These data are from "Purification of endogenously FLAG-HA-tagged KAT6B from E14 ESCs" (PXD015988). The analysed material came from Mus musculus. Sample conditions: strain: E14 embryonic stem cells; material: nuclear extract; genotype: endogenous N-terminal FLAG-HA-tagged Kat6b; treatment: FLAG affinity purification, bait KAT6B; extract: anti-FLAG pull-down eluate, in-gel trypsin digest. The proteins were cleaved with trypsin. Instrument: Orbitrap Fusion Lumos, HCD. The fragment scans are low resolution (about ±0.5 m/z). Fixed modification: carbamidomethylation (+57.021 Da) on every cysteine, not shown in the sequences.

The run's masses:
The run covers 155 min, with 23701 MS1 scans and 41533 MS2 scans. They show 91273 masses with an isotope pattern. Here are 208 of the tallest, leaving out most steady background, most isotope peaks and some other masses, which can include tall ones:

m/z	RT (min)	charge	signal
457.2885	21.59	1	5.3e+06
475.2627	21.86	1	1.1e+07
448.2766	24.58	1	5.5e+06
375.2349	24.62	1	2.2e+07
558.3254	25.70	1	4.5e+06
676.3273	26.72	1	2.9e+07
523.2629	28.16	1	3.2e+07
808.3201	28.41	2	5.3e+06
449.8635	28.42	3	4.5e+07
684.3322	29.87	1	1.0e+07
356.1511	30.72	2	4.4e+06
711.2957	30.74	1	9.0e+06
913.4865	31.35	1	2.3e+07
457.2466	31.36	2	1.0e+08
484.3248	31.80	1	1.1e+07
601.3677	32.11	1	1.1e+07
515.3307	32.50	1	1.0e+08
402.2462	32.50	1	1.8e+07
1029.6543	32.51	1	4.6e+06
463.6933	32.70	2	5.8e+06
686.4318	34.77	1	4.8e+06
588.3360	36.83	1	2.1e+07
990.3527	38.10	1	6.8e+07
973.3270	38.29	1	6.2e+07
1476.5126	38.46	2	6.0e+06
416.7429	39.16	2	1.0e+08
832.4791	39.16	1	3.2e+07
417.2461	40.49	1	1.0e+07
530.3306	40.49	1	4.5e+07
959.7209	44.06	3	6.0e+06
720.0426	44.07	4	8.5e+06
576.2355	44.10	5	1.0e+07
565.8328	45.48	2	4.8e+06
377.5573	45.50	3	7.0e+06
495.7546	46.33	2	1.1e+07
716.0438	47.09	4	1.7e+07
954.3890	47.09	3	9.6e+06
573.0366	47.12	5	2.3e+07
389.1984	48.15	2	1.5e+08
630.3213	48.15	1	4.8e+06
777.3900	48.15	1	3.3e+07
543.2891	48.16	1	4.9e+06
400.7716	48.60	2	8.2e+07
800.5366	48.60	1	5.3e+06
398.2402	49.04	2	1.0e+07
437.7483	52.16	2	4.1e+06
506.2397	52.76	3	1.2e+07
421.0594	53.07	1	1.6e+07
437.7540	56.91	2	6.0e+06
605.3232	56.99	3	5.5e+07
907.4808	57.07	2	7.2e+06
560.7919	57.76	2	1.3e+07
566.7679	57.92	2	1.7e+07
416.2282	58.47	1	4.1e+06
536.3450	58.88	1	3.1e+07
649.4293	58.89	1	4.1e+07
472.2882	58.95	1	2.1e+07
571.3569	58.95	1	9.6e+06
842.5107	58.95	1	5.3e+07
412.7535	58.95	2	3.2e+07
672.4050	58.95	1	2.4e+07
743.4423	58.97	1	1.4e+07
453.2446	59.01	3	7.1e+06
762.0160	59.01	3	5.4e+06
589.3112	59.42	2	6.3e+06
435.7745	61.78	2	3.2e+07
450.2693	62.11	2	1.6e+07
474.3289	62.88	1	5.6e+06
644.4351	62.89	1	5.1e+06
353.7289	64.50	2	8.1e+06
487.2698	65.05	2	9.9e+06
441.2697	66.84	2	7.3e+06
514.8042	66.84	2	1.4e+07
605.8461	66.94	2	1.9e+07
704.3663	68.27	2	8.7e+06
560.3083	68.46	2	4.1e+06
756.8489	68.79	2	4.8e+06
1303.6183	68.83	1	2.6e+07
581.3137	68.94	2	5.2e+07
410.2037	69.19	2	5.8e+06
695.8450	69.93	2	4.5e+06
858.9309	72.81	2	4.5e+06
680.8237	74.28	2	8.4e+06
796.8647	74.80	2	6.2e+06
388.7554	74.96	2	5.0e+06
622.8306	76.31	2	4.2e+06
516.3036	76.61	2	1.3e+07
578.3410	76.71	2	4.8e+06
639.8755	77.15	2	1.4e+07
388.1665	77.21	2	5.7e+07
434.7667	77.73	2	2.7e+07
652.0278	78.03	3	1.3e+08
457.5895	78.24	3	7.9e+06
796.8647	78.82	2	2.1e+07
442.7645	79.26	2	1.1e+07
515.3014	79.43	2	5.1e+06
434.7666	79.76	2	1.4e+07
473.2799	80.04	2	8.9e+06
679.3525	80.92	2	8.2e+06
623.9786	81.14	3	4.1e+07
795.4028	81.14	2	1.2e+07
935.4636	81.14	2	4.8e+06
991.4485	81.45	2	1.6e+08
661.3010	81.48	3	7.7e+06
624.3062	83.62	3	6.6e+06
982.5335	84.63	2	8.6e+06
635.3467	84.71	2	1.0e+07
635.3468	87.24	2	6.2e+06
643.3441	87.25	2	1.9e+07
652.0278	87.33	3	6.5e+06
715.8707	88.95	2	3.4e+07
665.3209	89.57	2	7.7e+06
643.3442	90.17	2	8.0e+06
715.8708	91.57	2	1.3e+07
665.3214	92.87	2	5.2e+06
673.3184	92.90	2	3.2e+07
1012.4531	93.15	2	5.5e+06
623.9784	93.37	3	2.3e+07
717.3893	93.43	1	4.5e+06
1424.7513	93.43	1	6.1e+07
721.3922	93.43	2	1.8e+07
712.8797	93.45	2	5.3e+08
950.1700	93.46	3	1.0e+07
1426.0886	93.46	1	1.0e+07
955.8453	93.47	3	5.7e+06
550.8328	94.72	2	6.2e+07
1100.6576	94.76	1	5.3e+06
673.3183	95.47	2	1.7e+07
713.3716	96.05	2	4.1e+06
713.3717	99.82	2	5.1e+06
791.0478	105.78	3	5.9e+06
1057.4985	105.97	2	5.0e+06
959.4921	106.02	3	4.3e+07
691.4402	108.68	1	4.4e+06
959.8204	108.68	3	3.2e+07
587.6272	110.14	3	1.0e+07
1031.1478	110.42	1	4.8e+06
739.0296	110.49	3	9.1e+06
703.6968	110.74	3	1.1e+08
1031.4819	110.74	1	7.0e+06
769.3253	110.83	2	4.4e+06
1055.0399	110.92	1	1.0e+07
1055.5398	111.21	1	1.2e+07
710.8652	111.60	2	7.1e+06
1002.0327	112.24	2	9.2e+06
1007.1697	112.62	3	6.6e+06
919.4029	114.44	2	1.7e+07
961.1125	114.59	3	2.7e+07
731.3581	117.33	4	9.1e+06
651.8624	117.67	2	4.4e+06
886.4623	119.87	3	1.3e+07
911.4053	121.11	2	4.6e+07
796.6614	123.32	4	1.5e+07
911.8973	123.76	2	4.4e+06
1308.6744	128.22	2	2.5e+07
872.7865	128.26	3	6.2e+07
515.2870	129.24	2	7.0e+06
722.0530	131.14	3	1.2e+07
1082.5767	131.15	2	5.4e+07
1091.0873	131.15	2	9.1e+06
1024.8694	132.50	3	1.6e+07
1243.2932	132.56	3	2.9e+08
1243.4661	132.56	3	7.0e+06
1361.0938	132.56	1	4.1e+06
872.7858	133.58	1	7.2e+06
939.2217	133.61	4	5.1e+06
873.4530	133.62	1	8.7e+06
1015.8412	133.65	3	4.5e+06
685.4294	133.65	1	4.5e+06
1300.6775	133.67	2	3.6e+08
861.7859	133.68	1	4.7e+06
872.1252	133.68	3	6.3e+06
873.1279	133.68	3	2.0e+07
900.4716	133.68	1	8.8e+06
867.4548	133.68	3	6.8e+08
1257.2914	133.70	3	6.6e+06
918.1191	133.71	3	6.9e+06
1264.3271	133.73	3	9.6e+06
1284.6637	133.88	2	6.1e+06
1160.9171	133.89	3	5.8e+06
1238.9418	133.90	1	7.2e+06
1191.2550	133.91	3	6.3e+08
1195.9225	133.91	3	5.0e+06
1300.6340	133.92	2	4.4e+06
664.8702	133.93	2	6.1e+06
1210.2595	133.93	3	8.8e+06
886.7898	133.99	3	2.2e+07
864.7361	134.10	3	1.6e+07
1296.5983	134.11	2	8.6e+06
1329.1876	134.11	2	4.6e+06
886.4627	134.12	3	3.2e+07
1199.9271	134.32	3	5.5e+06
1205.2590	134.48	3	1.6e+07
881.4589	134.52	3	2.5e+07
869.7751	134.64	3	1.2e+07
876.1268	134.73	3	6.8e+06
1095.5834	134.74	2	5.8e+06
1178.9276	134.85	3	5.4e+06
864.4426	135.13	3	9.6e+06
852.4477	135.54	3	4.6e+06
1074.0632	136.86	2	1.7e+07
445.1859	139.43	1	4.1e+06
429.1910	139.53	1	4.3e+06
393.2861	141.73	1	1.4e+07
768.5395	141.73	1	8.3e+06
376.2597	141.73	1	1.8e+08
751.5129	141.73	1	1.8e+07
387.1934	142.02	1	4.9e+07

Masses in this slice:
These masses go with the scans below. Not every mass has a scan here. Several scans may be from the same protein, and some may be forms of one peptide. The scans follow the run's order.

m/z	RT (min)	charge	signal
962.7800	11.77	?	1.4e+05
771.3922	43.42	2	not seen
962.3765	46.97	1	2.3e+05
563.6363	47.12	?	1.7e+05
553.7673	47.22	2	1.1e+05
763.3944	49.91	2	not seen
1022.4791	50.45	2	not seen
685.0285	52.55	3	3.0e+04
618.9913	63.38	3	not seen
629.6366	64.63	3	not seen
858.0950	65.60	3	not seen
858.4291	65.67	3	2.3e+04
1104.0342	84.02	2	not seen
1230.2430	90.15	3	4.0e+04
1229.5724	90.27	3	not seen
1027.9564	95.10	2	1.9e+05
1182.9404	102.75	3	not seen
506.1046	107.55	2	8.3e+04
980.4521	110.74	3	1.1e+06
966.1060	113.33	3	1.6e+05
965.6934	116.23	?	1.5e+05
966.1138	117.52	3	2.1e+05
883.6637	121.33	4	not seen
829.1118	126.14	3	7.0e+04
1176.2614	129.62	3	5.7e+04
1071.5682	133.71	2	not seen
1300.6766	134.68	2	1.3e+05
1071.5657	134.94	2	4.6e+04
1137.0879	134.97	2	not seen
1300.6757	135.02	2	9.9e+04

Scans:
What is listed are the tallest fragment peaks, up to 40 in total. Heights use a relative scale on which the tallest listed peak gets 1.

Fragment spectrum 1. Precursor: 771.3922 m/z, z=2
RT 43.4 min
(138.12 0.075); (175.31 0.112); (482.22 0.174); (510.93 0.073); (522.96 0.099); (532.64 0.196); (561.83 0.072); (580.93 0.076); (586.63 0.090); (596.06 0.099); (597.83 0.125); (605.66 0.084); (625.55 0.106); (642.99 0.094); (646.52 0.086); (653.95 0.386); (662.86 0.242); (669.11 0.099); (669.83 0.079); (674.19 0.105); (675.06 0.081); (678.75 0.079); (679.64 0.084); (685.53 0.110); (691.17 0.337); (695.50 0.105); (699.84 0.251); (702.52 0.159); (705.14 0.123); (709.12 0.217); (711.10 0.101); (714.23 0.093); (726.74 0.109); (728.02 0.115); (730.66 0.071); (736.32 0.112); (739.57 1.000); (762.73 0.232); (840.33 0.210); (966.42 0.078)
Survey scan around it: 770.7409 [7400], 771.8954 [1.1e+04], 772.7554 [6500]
Interpreted peaks: 175.31 is y1 | 482.22 is y4 | 709.12 is y6 | 966.42 is y8 | 678.75 is y11²⁺
Suggested sequence: ADM[Oxidation]LEKEQVGHIR
Confidence: 99%

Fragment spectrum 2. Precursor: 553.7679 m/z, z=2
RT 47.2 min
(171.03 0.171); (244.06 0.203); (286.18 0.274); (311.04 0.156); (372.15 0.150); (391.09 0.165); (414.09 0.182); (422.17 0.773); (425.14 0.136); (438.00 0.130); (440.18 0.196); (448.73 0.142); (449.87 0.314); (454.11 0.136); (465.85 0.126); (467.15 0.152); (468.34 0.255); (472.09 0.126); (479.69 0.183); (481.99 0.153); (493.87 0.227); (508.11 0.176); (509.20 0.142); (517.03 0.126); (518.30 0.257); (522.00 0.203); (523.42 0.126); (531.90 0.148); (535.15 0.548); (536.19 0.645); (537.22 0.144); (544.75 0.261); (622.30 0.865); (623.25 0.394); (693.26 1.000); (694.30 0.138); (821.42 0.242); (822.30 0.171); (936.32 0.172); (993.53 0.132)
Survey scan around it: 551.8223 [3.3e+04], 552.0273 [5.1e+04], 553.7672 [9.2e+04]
Interpreted peaks: 422.17 is y3 | 535.15 is y4 | 622.30 is y5 | 693.26 is y6 | 821.42 is y7 | 936.32 is y8 | 993.53 is y9 | 171.03 is b2 | 286.18 is b3 | 414.09 is b4 | 467.15 is b5-H2O | 544.75 is p-H2O²⁺ | 623.25 is y5 13C | 694.30 is y6 13C
Suggested sequence: LGDQASISCR
Confidence: 99%

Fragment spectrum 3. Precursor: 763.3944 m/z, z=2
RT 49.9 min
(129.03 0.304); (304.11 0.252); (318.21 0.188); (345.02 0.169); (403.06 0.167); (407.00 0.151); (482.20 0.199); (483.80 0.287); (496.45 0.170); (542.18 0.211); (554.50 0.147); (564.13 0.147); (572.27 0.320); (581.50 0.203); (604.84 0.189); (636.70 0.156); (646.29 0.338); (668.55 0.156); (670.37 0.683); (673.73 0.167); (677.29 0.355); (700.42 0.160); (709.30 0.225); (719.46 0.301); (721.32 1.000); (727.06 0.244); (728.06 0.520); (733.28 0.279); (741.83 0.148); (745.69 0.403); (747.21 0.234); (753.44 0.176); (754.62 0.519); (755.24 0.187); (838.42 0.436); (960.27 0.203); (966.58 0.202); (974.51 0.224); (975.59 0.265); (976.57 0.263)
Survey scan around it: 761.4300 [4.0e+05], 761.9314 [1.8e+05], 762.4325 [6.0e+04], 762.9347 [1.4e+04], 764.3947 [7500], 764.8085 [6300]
Relative to scan 1, this peptide measures about 16.00 Da lighter. The peaks in common include scan 1's y4, y6 and y8.
Interpreted peaks: 482.20 is y4 | 581.50 is y5 | 709.30 is y6 | 838.42 is y7 | 966.58 is y8 | 483.80 is y8²⁺ | 604.84 is y10²⁺ | 728.06 is y12²⁺ | 318.21 is b3 | 542.18 is b5-H2O | 403.06 is a4 | 670.37 is y11²⁺ or b6-H2O | 754.62 is p-H2O²⁺
Suggested sequence: ADMLEKEQVGHIR
Confidence: 99%

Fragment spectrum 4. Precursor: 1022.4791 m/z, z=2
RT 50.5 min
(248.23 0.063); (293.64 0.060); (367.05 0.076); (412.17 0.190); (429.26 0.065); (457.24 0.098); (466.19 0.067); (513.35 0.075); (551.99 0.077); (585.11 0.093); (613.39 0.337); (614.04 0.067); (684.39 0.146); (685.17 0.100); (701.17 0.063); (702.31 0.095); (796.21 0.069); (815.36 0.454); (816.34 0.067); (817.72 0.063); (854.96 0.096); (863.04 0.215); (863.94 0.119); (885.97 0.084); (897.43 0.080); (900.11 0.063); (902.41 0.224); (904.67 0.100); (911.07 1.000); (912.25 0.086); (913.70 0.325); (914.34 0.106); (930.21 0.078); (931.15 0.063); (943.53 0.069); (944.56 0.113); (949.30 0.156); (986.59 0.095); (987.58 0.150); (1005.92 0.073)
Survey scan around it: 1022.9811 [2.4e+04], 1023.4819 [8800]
Interpreted peaks: 412.17 is y3 | 914.34 is y8 | 863.04 is y18²⁺ | 913.70 is y19²⁺ | 457.24 is b4 | 613.39 is b6 | 684.39 is b7 | 902.41 is b9 | 897.43 is y8-NH3 | 429.26 is a4 | 815.36 is y7 or b8
Suggested sequence: AFTHGVAMSGGGGVNMASHQK
Confidence: 99%

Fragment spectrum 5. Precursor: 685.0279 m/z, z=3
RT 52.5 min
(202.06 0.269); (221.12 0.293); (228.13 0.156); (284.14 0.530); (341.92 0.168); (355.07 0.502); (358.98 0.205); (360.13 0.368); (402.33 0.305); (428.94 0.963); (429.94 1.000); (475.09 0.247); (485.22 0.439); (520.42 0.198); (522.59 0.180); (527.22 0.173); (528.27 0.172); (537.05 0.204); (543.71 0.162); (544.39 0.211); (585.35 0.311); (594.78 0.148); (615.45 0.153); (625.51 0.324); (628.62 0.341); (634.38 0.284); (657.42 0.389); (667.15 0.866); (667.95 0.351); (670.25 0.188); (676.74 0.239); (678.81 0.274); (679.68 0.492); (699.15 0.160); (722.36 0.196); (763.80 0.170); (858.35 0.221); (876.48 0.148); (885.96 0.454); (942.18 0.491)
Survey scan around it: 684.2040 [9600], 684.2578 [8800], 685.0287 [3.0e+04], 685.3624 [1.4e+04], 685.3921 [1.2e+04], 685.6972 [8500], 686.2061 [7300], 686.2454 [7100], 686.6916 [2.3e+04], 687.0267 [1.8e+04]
Interpreted peaks: 657.42 is y6 | 543.71 is y10²⁺ | 942.18 is y17²⁺ | 628.62 is y17³⁺ | 284.14 is b3 | 634.38 is b12²⁺ | 699.15 is b13²⁺ | 763.80 is b14²⁺ | 594.78 is b17³⁺ | 876.48 is y16-H2O²⁺ | 625.51 is b12-H2O²⁺
Suggested sequence: GLLVDRPSETKAEEQGAPR
Confidence: 65%

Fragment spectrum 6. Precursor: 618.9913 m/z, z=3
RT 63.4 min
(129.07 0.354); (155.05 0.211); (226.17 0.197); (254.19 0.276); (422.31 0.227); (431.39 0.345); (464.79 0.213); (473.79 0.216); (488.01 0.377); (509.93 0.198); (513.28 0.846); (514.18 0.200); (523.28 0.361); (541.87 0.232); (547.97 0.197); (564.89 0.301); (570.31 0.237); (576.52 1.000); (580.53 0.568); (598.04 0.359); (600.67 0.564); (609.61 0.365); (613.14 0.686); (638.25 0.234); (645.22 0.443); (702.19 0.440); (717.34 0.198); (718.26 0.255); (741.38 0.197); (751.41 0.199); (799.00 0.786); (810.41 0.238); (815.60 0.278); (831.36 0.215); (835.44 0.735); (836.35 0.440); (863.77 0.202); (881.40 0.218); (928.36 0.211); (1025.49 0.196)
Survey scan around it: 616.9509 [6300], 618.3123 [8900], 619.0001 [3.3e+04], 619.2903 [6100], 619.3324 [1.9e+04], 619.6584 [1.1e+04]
Interpreted peaks: 638.25 is y6 | 810.41 is y8 | 881.40 is y9 | 431.39 is b7²⁺ | 488.01 is b8²⁺ | 523.28 is b9²⁺ | 609.61 is b11²⁺ | 645.22 is b12²⁺ | 570.31 is b16³⁺ | 129.07 is y1-H2O | 564.89 is b10-H2O²⁺ | 613.14 is p-H2O³⁺
Suggested sequence: CVIHIHTLATAAVSSM[Oxidation]K
Confidence: 90%

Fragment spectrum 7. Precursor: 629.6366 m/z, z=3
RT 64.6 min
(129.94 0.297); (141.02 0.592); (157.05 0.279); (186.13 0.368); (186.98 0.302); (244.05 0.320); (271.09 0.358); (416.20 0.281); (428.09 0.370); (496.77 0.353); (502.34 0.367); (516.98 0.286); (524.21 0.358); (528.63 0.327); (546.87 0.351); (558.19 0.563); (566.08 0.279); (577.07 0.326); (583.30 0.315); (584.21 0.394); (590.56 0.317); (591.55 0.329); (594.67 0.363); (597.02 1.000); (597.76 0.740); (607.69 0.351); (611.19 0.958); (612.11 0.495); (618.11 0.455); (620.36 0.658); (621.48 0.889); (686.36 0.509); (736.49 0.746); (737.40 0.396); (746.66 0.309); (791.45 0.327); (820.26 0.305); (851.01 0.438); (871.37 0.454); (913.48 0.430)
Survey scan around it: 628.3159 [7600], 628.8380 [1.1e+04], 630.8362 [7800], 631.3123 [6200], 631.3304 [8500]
Interpreted peaks: nothing assigned
Suggested sequence: no reliable match

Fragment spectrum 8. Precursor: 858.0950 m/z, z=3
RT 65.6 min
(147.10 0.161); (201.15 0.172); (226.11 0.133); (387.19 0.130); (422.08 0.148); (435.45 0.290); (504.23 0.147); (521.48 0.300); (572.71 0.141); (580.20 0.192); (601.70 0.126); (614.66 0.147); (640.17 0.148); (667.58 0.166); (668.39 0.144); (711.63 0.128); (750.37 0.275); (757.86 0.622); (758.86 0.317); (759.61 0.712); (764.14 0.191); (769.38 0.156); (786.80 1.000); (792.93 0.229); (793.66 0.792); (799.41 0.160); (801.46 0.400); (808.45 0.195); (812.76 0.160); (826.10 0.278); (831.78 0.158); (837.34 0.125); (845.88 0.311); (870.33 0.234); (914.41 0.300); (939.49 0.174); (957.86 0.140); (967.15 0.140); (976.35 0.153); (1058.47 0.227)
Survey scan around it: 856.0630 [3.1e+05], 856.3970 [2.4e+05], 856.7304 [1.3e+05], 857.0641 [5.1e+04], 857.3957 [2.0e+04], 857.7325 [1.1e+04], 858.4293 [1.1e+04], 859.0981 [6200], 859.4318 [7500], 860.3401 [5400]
Interpreted peaks: 147.10 is y1 | 801.46 is y7 | 914.41 is y8 | 601.70 is y10²⁺ | 757.86 is y13²⁺ | 808.45 is y14²⁺ | 799.41 is b8 | 870.33 is b9 | 1058.47 is b11 | 580.20 is b6-H2O | 939.49 is b10-H2O
Suggested sequence: VRPSTGNSASTPQSQCLPSEIEVK
Confidence: 90%

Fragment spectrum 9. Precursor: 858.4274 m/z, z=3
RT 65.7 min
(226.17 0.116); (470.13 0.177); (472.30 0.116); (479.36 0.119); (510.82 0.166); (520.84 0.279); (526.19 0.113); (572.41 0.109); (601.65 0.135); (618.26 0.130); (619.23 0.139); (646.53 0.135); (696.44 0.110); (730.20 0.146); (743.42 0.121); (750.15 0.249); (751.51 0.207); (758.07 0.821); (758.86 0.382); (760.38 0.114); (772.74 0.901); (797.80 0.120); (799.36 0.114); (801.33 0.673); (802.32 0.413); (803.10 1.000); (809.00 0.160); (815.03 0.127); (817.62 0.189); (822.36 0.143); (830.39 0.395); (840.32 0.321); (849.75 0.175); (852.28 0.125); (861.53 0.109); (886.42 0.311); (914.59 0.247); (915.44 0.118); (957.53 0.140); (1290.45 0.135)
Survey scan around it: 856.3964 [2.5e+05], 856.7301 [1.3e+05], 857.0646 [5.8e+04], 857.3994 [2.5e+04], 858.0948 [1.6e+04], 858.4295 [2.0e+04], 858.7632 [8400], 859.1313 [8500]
Interpreted peaks: 801.33 is y7 | 914.59 is y8 | 758.07 is y13²⁺ | 799.36 is b8 | 957.53 is b10 | 479.36 is b10²⁺ | 750.15 is b15²⁺ | 886.42 is b17²⁺ | 802.32 is y7 13C | 915.44 is y8 13C
Suggested sequence: VRPSTGNSASTPQSQCLPSEIEVK as its M+1 isotope
Confidence: 60%
Close rivals: VRPSTGNSASTPQSQ[Deamidated]CLPSEIEVK (10%); VRPSTGNSASTPQ[Deamidated]SQCLPSEIEVK (5%)

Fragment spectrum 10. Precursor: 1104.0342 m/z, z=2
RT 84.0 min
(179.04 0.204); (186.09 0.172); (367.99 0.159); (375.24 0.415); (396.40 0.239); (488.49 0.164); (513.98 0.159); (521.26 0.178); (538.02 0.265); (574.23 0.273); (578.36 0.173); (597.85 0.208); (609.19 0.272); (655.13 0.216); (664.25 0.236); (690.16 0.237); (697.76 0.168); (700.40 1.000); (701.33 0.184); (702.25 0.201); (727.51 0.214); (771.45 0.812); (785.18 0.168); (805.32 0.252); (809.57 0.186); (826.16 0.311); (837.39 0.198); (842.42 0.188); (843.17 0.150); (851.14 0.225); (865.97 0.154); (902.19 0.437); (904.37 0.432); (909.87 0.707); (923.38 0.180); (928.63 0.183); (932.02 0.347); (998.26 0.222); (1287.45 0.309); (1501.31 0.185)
Interpreted peaks: 375.24 is y3 | 488.49 is y4 | 700.40 is y6 | 771.45 is y7 | 842.42 is y8 | 521.26 is b5 | 574.23 is b6-H2O | 702.25 is b8-H2O | 701.33 is y6 13C
Suggested sequence: SCESGAAGTVSGTSLAAPDITVR
Confidence: 90%

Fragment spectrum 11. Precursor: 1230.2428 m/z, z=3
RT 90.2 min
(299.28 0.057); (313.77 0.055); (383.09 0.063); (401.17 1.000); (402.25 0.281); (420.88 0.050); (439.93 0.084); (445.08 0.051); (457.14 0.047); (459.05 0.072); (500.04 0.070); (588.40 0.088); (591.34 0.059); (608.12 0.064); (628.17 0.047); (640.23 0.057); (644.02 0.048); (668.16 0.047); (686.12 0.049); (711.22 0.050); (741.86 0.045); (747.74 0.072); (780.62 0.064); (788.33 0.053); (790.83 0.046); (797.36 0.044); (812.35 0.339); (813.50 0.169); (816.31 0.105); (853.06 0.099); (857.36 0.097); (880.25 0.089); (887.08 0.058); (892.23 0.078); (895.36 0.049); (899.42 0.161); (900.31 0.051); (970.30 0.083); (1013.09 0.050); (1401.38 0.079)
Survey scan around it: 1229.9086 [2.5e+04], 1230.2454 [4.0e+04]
Interpreted peaks: 401.17 is y3 | 812.35 is y7 | 899.42 is y8 | 857.36 is b8 | 816.31 is b16²⁺ | 383.09 is y3-H2O | 640.23 is b6-NH3 | 711.22 is b7-NH3 | 402.25 is y3 13C | 813.50 is y7 13C | 900.31 is y8 13C
Suggested sequence: QQGLDDAEQGSLSDDAASVSQIQSQTQSPQSVPER as its M+2 isotope
Confidence: 60%

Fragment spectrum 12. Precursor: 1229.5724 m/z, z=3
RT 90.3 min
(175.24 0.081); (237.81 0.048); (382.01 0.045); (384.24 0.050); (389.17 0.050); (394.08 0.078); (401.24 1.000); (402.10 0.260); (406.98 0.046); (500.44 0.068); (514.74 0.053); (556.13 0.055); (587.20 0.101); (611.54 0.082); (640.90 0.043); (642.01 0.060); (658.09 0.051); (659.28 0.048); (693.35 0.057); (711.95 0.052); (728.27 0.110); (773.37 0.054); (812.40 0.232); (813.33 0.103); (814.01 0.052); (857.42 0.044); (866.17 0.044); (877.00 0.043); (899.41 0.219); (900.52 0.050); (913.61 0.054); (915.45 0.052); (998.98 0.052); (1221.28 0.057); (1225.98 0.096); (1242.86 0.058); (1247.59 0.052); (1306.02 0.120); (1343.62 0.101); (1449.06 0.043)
Interpreted peaks: 175.24 is y1 | 401.24 is y3 | 587.20 is y5 | 812.40 is y7 | 899.41 is y8 | 1343.62 is y12 | 728.27 is b7 | 857.42 is b8 | 384.24 is y3-NH3 | 402.10 is y3 13C | 813.33 is y7 13C
Suggested sequence: QQGLDDAEQGSLSDDAASVSQIQSQTQSPQSVPER
Confidence: 90%

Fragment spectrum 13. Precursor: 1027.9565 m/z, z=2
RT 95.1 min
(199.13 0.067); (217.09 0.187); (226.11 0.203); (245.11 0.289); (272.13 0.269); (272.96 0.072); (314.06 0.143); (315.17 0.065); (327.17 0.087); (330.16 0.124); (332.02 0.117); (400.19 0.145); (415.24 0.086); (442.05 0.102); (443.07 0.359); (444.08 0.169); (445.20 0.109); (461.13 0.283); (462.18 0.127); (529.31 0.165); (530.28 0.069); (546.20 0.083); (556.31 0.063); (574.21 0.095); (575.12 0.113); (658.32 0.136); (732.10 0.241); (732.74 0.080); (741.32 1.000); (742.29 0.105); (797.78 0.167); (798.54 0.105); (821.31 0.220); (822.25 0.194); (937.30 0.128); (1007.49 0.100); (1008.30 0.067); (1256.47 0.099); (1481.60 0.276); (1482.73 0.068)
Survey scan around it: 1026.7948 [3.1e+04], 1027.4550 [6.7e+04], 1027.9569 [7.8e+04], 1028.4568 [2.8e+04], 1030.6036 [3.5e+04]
Interpreted peaks: nothing assigned
Suggested sequence: unidentified

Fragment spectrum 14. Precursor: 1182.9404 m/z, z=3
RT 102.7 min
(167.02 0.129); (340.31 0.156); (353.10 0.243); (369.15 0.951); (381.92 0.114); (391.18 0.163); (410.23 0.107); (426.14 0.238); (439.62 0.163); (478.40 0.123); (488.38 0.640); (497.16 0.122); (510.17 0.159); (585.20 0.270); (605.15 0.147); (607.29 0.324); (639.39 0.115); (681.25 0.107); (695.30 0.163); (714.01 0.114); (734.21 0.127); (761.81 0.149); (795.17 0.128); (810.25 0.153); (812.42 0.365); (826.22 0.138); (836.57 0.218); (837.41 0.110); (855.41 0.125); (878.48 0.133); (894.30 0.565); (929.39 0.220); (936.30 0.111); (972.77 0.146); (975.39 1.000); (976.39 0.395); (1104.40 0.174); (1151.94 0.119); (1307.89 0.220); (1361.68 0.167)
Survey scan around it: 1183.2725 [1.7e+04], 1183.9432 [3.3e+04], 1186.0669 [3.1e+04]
Interpreted peaks: 369.15 is y3 | 585.20 is y5 | 391.18 is y7²⁺ | 878.48 is y8 | 439.62 is y8²⁺ | 975.39 is y9 | 488.38 is y9²⁺ | 1104.40 is y10 | 1361.68 is y12 | 681.25 is y12²⁺ | 894.30 is y16²⁺ | 340.31 is b3 | 695.30 is b13²⁺ | 605.15 is b6-H2O | 734.21 is b7-H2O | 795.17 is y14²⁺ or b15²⁺ | 929.39 is y17²⁺ or b18²⁺ | 976.39 is y9 13C
Suggested sequence: ELPSPVEPAQIEVAQTAPTQVQEEPPPVSEPPR
Confidence: 90%

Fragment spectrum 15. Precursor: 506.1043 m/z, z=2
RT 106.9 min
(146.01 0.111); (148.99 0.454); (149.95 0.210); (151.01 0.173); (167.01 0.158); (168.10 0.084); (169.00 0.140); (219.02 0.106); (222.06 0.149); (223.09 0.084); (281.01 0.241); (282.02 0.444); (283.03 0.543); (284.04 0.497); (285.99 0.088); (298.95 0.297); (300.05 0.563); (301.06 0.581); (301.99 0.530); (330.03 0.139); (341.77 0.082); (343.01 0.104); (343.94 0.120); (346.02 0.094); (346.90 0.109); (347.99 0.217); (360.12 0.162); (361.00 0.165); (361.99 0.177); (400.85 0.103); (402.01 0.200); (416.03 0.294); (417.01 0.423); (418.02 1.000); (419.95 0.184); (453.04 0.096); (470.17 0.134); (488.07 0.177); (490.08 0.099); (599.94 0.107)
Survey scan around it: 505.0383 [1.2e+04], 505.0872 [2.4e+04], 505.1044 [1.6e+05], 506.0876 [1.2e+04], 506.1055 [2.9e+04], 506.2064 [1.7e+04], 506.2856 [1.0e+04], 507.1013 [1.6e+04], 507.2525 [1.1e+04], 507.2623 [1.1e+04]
Interpreted peaks: nothing assigned
Suggested sequence: unidentified

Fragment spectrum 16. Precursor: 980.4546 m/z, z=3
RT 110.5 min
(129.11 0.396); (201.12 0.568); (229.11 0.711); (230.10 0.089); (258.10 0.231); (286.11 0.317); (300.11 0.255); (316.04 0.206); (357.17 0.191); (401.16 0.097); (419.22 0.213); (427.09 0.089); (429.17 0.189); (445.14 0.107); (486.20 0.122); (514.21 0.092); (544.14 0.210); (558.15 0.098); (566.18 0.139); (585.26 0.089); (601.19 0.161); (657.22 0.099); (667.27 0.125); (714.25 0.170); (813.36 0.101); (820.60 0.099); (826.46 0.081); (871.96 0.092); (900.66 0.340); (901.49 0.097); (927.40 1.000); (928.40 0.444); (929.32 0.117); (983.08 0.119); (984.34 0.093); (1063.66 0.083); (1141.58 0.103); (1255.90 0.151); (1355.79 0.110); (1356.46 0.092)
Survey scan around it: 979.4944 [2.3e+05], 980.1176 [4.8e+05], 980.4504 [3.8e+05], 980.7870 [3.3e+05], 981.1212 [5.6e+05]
Interpreted peaks: 445.14 is y8²⁺ | 900.66 is y16²⁺ | 601.19 is y16³⁺ | 1255.90 is y22²⁺ | 1356.46 is y24²⁺ | 229.11 is b2 | 300.11 is b3 | 429.17 is b4 | 544.14 is b5 | 657.22 is b6 | 714.25 is b7 | 813.36 is b8 | 258.10 is y2-H2O | 316.04 is y3-NH3 | 201.12 is a2 | 401.16 is a4
Suggested sequence: VEAEDLGVYYCFQGSHVPYTFGSGTR
Confidence: 85%

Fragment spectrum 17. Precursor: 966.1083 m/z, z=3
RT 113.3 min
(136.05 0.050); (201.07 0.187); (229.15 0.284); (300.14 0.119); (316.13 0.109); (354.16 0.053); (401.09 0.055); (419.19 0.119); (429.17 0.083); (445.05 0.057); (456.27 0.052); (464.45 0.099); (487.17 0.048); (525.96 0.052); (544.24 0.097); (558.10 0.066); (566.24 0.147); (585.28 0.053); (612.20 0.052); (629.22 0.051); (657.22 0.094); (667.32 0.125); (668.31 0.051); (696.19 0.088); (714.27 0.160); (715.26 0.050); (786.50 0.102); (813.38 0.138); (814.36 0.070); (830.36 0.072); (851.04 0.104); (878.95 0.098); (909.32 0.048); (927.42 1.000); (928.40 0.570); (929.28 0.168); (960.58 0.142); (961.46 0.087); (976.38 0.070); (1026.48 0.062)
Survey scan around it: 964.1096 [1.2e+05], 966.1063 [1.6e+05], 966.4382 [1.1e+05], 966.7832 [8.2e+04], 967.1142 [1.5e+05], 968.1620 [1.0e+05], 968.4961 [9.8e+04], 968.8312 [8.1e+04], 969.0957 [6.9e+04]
Interpreted peaks: 419.19 is y5 | 566.24 is y6 | 667.32 is y7 | 830.36 is y8 | 927.42 is y9 | 464.45 is y9²⁺ | 229.15 is b2 | 300.14 is b3 | 429.17 is b4 | 544.24 is b5 | 657.22 is b6 | 714.27 is b7 | 813.38 is b8 | 696.19 is b7-H2O | 201.07 is a2 | 629.22 is a6 | 136.05 is Imm-Y | 668.31 is y7 13C | 715.26 is b7 13C | 814.36 is b8 13C | 928.40 is y9 13C
Suggested sequence: VEAEDLGVYYCFQ[Deamidated]GSHIPYTFGGGTK
Confidence: 45%
Close rivals: VEAEDLGVYYCFQGSHIPYTFGGGTK as its M+1 isotope (40%)
The 1 Da shift has two readings: isotope or deamidation.

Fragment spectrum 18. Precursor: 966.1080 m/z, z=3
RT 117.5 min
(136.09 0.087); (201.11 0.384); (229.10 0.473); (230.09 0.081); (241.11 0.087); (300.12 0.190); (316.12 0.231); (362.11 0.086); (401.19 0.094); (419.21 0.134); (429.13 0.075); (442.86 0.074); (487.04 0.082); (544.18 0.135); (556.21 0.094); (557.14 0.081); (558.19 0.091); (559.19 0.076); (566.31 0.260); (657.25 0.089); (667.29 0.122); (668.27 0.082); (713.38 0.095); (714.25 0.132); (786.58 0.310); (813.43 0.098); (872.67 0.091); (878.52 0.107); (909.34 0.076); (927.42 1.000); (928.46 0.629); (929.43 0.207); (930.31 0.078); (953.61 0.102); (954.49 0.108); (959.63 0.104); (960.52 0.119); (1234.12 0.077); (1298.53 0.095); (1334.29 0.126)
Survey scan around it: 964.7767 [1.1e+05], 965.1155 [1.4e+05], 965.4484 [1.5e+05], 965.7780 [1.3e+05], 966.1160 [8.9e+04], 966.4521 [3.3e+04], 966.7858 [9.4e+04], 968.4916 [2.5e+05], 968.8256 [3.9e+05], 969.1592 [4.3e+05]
Interpreted peaks: 362.11 is y4 | 419.21 is y5 | 566.31 is y6 | 667.29 is y7 | 927.42 is y9 | 960.52 is y17²⁺ | 1234.12 is y22²⁺ | 1298.53 is y23²⁺ | 1334.29 is y24²⁺ | 229.10 is b2 | 300.12 is b3 | 429.13 is b4 | 544.18 is b5 | 657.25 is b6 | 714.25 is b7 | 813.43 is b8 | 909.34 is y9-H2O | 201.11 is a2 | 401.19 is y5-H2O or a4 | 136.09 is Imm-Y
Suggested sequence: VEAEDLGVYYCFQGSHIPYTFGGGTK as its M+1 isotope
Confidence: 65%
Close rivals: VEAEDLGVYYCFQ[Deamidated]GSHIPYTFGGGTK (20%)
The 1 Da shift has two readings: isotope or deamidation.

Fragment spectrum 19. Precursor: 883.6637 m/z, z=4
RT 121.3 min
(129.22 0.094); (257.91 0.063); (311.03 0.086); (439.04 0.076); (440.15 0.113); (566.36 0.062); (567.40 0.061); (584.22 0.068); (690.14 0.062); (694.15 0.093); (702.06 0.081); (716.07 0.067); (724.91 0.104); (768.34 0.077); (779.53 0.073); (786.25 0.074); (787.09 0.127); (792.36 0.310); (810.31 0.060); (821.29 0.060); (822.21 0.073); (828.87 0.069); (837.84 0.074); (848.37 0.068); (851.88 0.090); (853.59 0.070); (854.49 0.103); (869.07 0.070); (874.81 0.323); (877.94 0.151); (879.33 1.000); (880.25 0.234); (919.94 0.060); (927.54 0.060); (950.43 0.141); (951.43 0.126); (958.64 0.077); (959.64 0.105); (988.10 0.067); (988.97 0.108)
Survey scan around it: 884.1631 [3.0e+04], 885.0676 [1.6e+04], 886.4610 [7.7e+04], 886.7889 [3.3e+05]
Interpreted peaks: nothing assigned
Suggested sequence: none found

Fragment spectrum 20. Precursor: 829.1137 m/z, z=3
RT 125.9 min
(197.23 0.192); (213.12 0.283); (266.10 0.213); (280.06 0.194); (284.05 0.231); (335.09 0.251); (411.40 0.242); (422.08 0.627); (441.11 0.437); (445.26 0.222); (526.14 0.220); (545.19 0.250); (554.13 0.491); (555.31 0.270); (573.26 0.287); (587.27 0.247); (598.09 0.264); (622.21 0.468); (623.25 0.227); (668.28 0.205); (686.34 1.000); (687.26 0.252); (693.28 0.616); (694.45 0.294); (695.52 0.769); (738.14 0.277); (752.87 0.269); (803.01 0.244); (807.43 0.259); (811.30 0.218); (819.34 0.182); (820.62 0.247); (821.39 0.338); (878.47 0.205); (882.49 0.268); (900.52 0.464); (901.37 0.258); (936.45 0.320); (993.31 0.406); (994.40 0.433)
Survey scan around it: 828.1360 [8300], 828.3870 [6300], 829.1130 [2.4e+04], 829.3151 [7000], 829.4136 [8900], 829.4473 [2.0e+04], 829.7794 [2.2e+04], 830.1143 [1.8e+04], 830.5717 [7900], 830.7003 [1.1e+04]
Against scan 2, this peptide measures about 1378.80 Da heavier. The peaks in common include scan 2's y3, y5, y6, y7, y8 and y9.
Interpreted peaks: 335.09 is y2 | 422.08 is y3 | 622.21 is y5 | 693.28 is y6 | 821.39 is y7 | 411.40 is y7²⁺ | 936.45 is y8 | 993.31 is y9 | 695.52 is y13²⁺ | 900.52 is y17²⁺ | 213.12 is b2 | 445.26 is b4 | 573.26 is b5 | 686.34 is b6 | 668.28 is b6-H2O | 878.47 is b8-H2O | 738.14 is b14-H2O²⁺ | 623.25 is y5 13C | 687.26 is b6 13C | 694.45 is y6 13C
Suggested sequence: VLMTQIPLSLPVSLGDQASISCR
Confidence: 99%

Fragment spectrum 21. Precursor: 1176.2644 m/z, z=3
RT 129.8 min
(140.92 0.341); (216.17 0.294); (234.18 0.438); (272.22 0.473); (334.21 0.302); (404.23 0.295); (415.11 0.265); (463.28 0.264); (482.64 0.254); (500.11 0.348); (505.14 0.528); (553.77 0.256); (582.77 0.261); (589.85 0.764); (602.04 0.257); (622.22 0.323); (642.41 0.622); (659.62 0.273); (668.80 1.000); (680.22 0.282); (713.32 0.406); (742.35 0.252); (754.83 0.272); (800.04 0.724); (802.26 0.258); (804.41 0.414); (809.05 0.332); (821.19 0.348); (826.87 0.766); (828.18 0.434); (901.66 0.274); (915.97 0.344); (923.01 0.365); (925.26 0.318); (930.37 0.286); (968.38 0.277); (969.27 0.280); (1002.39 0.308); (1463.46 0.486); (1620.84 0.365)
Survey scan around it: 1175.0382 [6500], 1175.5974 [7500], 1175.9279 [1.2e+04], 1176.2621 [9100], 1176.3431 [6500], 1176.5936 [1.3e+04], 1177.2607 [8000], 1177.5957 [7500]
Interpreted peaks: nothing assigned
Suggested sequence: unidentified

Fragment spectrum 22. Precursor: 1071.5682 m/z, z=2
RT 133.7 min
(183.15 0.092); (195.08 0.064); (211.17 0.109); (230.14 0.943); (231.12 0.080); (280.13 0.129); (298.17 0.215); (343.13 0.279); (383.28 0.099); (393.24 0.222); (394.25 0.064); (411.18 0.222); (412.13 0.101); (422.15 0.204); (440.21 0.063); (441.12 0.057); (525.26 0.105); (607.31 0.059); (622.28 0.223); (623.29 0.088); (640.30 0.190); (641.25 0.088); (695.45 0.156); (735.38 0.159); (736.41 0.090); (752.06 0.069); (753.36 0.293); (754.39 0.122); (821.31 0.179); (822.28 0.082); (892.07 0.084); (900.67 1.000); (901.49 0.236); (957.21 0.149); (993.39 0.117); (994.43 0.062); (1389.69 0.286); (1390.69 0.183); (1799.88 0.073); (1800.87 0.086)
Compared with scan 20, this peptide measures about 343.20 Da lighter. Shared peaks include scan 20's y7, y9, y13²⁺ and y17²⁺. Moved by the same mass: that scan's b5 to 230.14 (b2 here), b6 to 343.13 (b3 here).
Interpreted peaks: 821.31 is y7 | 993.39 is y9 | 1389.69 is y13 | 695.45 is y13²⁺ | 752.06 is y14²⁺ | 1799.88 is y17 | 900.67 is y17²⁺ | 957.21 is y18²⁺ | 230.14 is b2 | 343.13 is b3 | 440.21 is b4 | 640.30 is b6 | 753.36 is b7 | 735.38 is b7-H2O | 525.26 is a5 | 422.15 is y3 or b4-H2O | 622.28 is y5 or b6-H2O | 641.25 is b6 13C | 754.39 is b7 13C | 822.28 is y7 13C | 994.43 is y9 13C | 1390.69 is y13 13C | 1800.87 is y17 13C
Suggested sequence: TQIPLSLPVSLGDQASISCR
Confidence: 90%

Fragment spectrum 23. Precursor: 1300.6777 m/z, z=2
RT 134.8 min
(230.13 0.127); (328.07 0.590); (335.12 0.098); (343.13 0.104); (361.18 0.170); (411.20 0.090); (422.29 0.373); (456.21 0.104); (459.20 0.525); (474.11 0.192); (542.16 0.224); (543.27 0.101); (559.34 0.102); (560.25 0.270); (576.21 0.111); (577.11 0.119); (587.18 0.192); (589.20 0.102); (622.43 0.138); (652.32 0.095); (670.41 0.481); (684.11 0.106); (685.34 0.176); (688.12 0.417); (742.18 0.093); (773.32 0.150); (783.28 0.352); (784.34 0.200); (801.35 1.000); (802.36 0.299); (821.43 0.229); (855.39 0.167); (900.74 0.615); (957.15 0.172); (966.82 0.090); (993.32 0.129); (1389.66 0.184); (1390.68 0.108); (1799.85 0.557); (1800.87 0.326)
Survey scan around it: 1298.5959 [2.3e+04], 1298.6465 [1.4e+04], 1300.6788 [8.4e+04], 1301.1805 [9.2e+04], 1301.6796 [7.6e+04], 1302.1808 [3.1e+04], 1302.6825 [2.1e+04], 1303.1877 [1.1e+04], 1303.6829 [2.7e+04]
Compared with scan 20, this peptide measures about 115.02 Da heavier. Shared peaks include that scan's y2, y3, y5, y7, y9 and y17²⁺. Shifted by that mass: that scan's b2 to 328.07 (b3 here), b4 to 560.25 (b5 here), b5 to 688.12 (b6 here), b6 to 801.35 (b7 here).
Interpreted peaks: 335.12 is y2 | 422.29 is y3 | 622.43 is y5 | 821.43 is y7 | 993.32 is y9 | 1389.66 is y13 | 1799.85 is y17 | 900.74 is y17²⁺ | 957.15 is y18²⁺ | 328.07 is b3 | 459.20 is b4 | 560.25 is b5 | 688.12 is b6 | 801.35 is b7 | 542.16 is b5-H2O | 670.41 is b6-H2O | 783.28 is b7-H2O | 773.32 is a7 | 543.27 is b5-H2O 13C | 802.36 is b7 13C | 1390.68 is y13 13C | 1800.87 is y17 13C
Suggested sequence: DVLMTQIPLSLPVSLGDQASISCR
Confidence: 90%

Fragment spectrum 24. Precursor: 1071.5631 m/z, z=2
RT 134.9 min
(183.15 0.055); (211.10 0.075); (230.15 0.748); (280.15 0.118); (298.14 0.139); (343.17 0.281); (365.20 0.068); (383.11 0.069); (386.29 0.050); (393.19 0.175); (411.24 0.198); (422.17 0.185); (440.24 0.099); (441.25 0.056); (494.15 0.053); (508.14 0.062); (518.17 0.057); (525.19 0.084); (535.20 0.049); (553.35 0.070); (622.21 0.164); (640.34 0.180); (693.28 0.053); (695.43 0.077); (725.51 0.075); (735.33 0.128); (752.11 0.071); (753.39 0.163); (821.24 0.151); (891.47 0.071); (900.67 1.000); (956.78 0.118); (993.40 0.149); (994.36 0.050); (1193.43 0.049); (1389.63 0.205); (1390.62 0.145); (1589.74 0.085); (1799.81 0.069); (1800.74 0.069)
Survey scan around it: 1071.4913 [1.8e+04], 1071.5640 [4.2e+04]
The same precursor as scan 22. Shared peaks include that scan's y7, y9, y13, y13²⁺, y14²⁺, y17, y17²⁺ and y18²⁺.
Interpreted peaks: 622.21 is y5 | 693.28 is y6 | 821.24 is y7 | 993.40 is y9 | 1193.43 is y11 | 1389.63 is y13 | 695.43 is y13²⁺ | 752.11 is y14²⁺ | 1589.74 is y15 | 1799.81 is y17 | 900.67 is y17²⁺ | 956.78 is y18²⁺ | 230.15 is b2 | 343.17 is b3 | 440.24 is b4 | 553.35 is b5 | 640.34 is b6 | 753.39 is b7 | 518.17 is y4-NH3 | 891.47 is y17-H2O²⁺ | 735.33 is b7-H2O | 525.19 is a5 | 725.51 is a7 | 422.17 is y3 or b4-H2O | 994.36 is y9 13C | 1390.62 is y13 13C | 1800.74 is y17 13C
Suggested sequence: TQIPLSLPVSLGDQASISCR
Confidence: 99%

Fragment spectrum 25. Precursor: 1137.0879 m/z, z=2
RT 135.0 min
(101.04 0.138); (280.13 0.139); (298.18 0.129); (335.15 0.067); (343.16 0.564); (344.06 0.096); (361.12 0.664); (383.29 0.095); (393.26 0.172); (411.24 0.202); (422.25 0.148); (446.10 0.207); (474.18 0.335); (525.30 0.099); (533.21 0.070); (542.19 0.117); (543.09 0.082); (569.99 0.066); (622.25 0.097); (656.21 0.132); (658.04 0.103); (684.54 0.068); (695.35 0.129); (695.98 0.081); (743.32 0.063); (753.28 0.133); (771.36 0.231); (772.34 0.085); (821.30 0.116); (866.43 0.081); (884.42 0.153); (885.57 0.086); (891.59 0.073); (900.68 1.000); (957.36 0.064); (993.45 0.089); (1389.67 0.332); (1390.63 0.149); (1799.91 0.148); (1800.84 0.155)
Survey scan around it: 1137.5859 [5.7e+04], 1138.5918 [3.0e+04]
Relative to scan 22, this peptide measures about 131.04 Da heavier. Shared peaks include that scan's y7, y9, y13, y13²⁺, y17, y17²⁺ and y18²⁺. Moved by the same mass: that scan's b2 to 361.12 (b3 here), b3 to 474.18 (b4 here), b6 to 771.36 (b7 here), b7 to 884.42 (b8 here).
Interpreted peaks: 335.15 is y2 | 422.25 is y3 | 622.25 is y5 | 821.30 is y7 | 993.45 is y9 | 1389.67 is y13 | 695.35 is y13²⁺ | 1799.91 is y17 | 900.68 is y17²⁺ | 957.36 is y18²⁺ | 361.12 is b3 | 474.18 is b4 | 684.54 is b6 | 771.36 is b7 | 884.42 is b8 | 891.59 is y17-H2O²⁺ | 343.16 is b3-H2O | 753.28 is b7-H2O | 866.43 is b8-H2O | 446.10 is a4 | 656.21 is a6 | 772.34 is b7 13C | 885.57 is b8 13C | 1390.63 is y13 13C | 1800.84 is y17 13C
Suggested sequence: MTQIPLSLPVSLGDQASISCR
Confidence: 98%

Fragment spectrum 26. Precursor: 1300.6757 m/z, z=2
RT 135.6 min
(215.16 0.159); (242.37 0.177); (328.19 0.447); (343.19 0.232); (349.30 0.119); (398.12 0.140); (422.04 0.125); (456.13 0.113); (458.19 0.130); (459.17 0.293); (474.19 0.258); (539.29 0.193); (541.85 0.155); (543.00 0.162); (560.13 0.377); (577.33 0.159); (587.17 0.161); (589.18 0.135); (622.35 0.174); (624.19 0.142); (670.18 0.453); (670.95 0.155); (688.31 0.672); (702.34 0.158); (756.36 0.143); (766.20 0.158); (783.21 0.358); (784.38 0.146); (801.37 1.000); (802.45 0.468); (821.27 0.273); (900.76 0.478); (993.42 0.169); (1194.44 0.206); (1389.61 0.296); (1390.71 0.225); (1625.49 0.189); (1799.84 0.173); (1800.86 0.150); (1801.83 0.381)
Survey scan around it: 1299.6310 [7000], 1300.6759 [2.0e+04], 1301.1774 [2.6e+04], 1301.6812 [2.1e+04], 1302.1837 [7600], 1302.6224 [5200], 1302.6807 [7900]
Same precursor as scan 23. Shared peaks include that scan's b7, y3, y5, y7, y9, y13, y17 and y17²⁺.
Interpreted peaks: 422.04 is y3 | 622.35 is y5 | 821.27 is y7 | 993.42 is y9 | 1389.61 is y13 | 1799.84 is y17 | 900.76 is y17²⁺ | 215.16 is b2 | 328.19 is b3 | 459.17 is b4 | 560.13 is b5 | 688.31 is b6 | 801.37 is b7 | 670.18 is b6-H2O | 802.45 is b7 13C | 1800.86 is y17 13C
Suggested sequence: DVLMTQIPLSLPVSLGDQASISCR
Confidence: 90%

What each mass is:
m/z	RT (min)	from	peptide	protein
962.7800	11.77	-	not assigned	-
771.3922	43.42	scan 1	ADM[Oxidation]LEKEQVGHIR	Stk38
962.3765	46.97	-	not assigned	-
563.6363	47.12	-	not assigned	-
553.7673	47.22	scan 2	LGDQASISCR	Igk
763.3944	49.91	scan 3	ADMLEKEQVGHIR	Stk38
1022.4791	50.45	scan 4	AFTHGVAMSGGGGVNMASHQK	Add3
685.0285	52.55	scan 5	GLLVDRPSETKAEEQGAPR (uncertain)	Acin1, if the peptide is right
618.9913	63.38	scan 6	CVIHIHTLATAAVSSM[Oxidation]K	Add3
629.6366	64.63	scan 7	not assigned	-
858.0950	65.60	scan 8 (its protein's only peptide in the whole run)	VRPSTGNSASTPQSQCLPSEIEVK	Anapc7 (rests on one peptide)
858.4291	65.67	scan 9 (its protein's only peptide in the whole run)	VRPSTGNSASTPQSQCLPSEIEVK as its M+1 isotope (uncertain)	Anapc7, if the peptide is right (rests on one peptide)
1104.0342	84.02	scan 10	SCESGAAGTVSGTSLAAPDITVR	Hdx
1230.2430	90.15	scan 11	QQGLDDAEQGSLSDDAASVSQIQSQTQSPQSVPER as its M+2 isotope (uncertain)	Add3, if the peptide is right
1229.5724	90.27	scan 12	QQGLDDAEQGSLSDDAASVSQIQSQTQSPQSVPER	Add3
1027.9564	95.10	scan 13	not assigned	-
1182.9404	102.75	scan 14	ELPSPVEPAQIEVAQTAPTQVQEEPPPVSEPPR	Rest
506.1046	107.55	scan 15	not assigned	-
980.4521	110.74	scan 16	VEAEDLGVYYCFQGSHVPYTFGSGTR	a variant or close relative of Igk
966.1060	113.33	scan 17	VEAEDLGVYYCFQ[Deamidated]GSHIPYTFGGGTK (uncertain)	a variant or close relative of Igk
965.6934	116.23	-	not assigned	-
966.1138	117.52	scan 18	VEAEDLGVYYCFQGSHIPYTFGGGTK as its M+1 isotope (uncertain)	a variant or close relative of Igk
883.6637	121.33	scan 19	not assigned	-
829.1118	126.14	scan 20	VLMTQIPLSLPVSLGDQASISCR	Igk
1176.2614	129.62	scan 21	not assigned	-
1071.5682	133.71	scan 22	TQIPLSLPVSLGDQASISCR	Igk
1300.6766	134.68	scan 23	DVLMTQIPLSLPVSLGDQASISCR	Igk
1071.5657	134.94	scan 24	TQIPLSLPVSLGDQASISCR	Igk
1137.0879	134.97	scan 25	MTQIPLSLPVSLGDQASISCR	Igk
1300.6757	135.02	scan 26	DVLMTQIPLSLPVSLGDQASISCR	Igk

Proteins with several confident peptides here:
- Scans 2, 16, 17, 18, 20, 22, 23, 24, 25 and 26: 7 peptides of Light chain kappa (Igk, A0A125T906) or of its close relatives.
- Scans 4, 6 and 12: 3 peptides of Gamma-adducin (Add3, Q9QYB5). These scans cover residues 228-244, 343-363 and 573-607 of its 706 residues. Scan 11 may belong here too.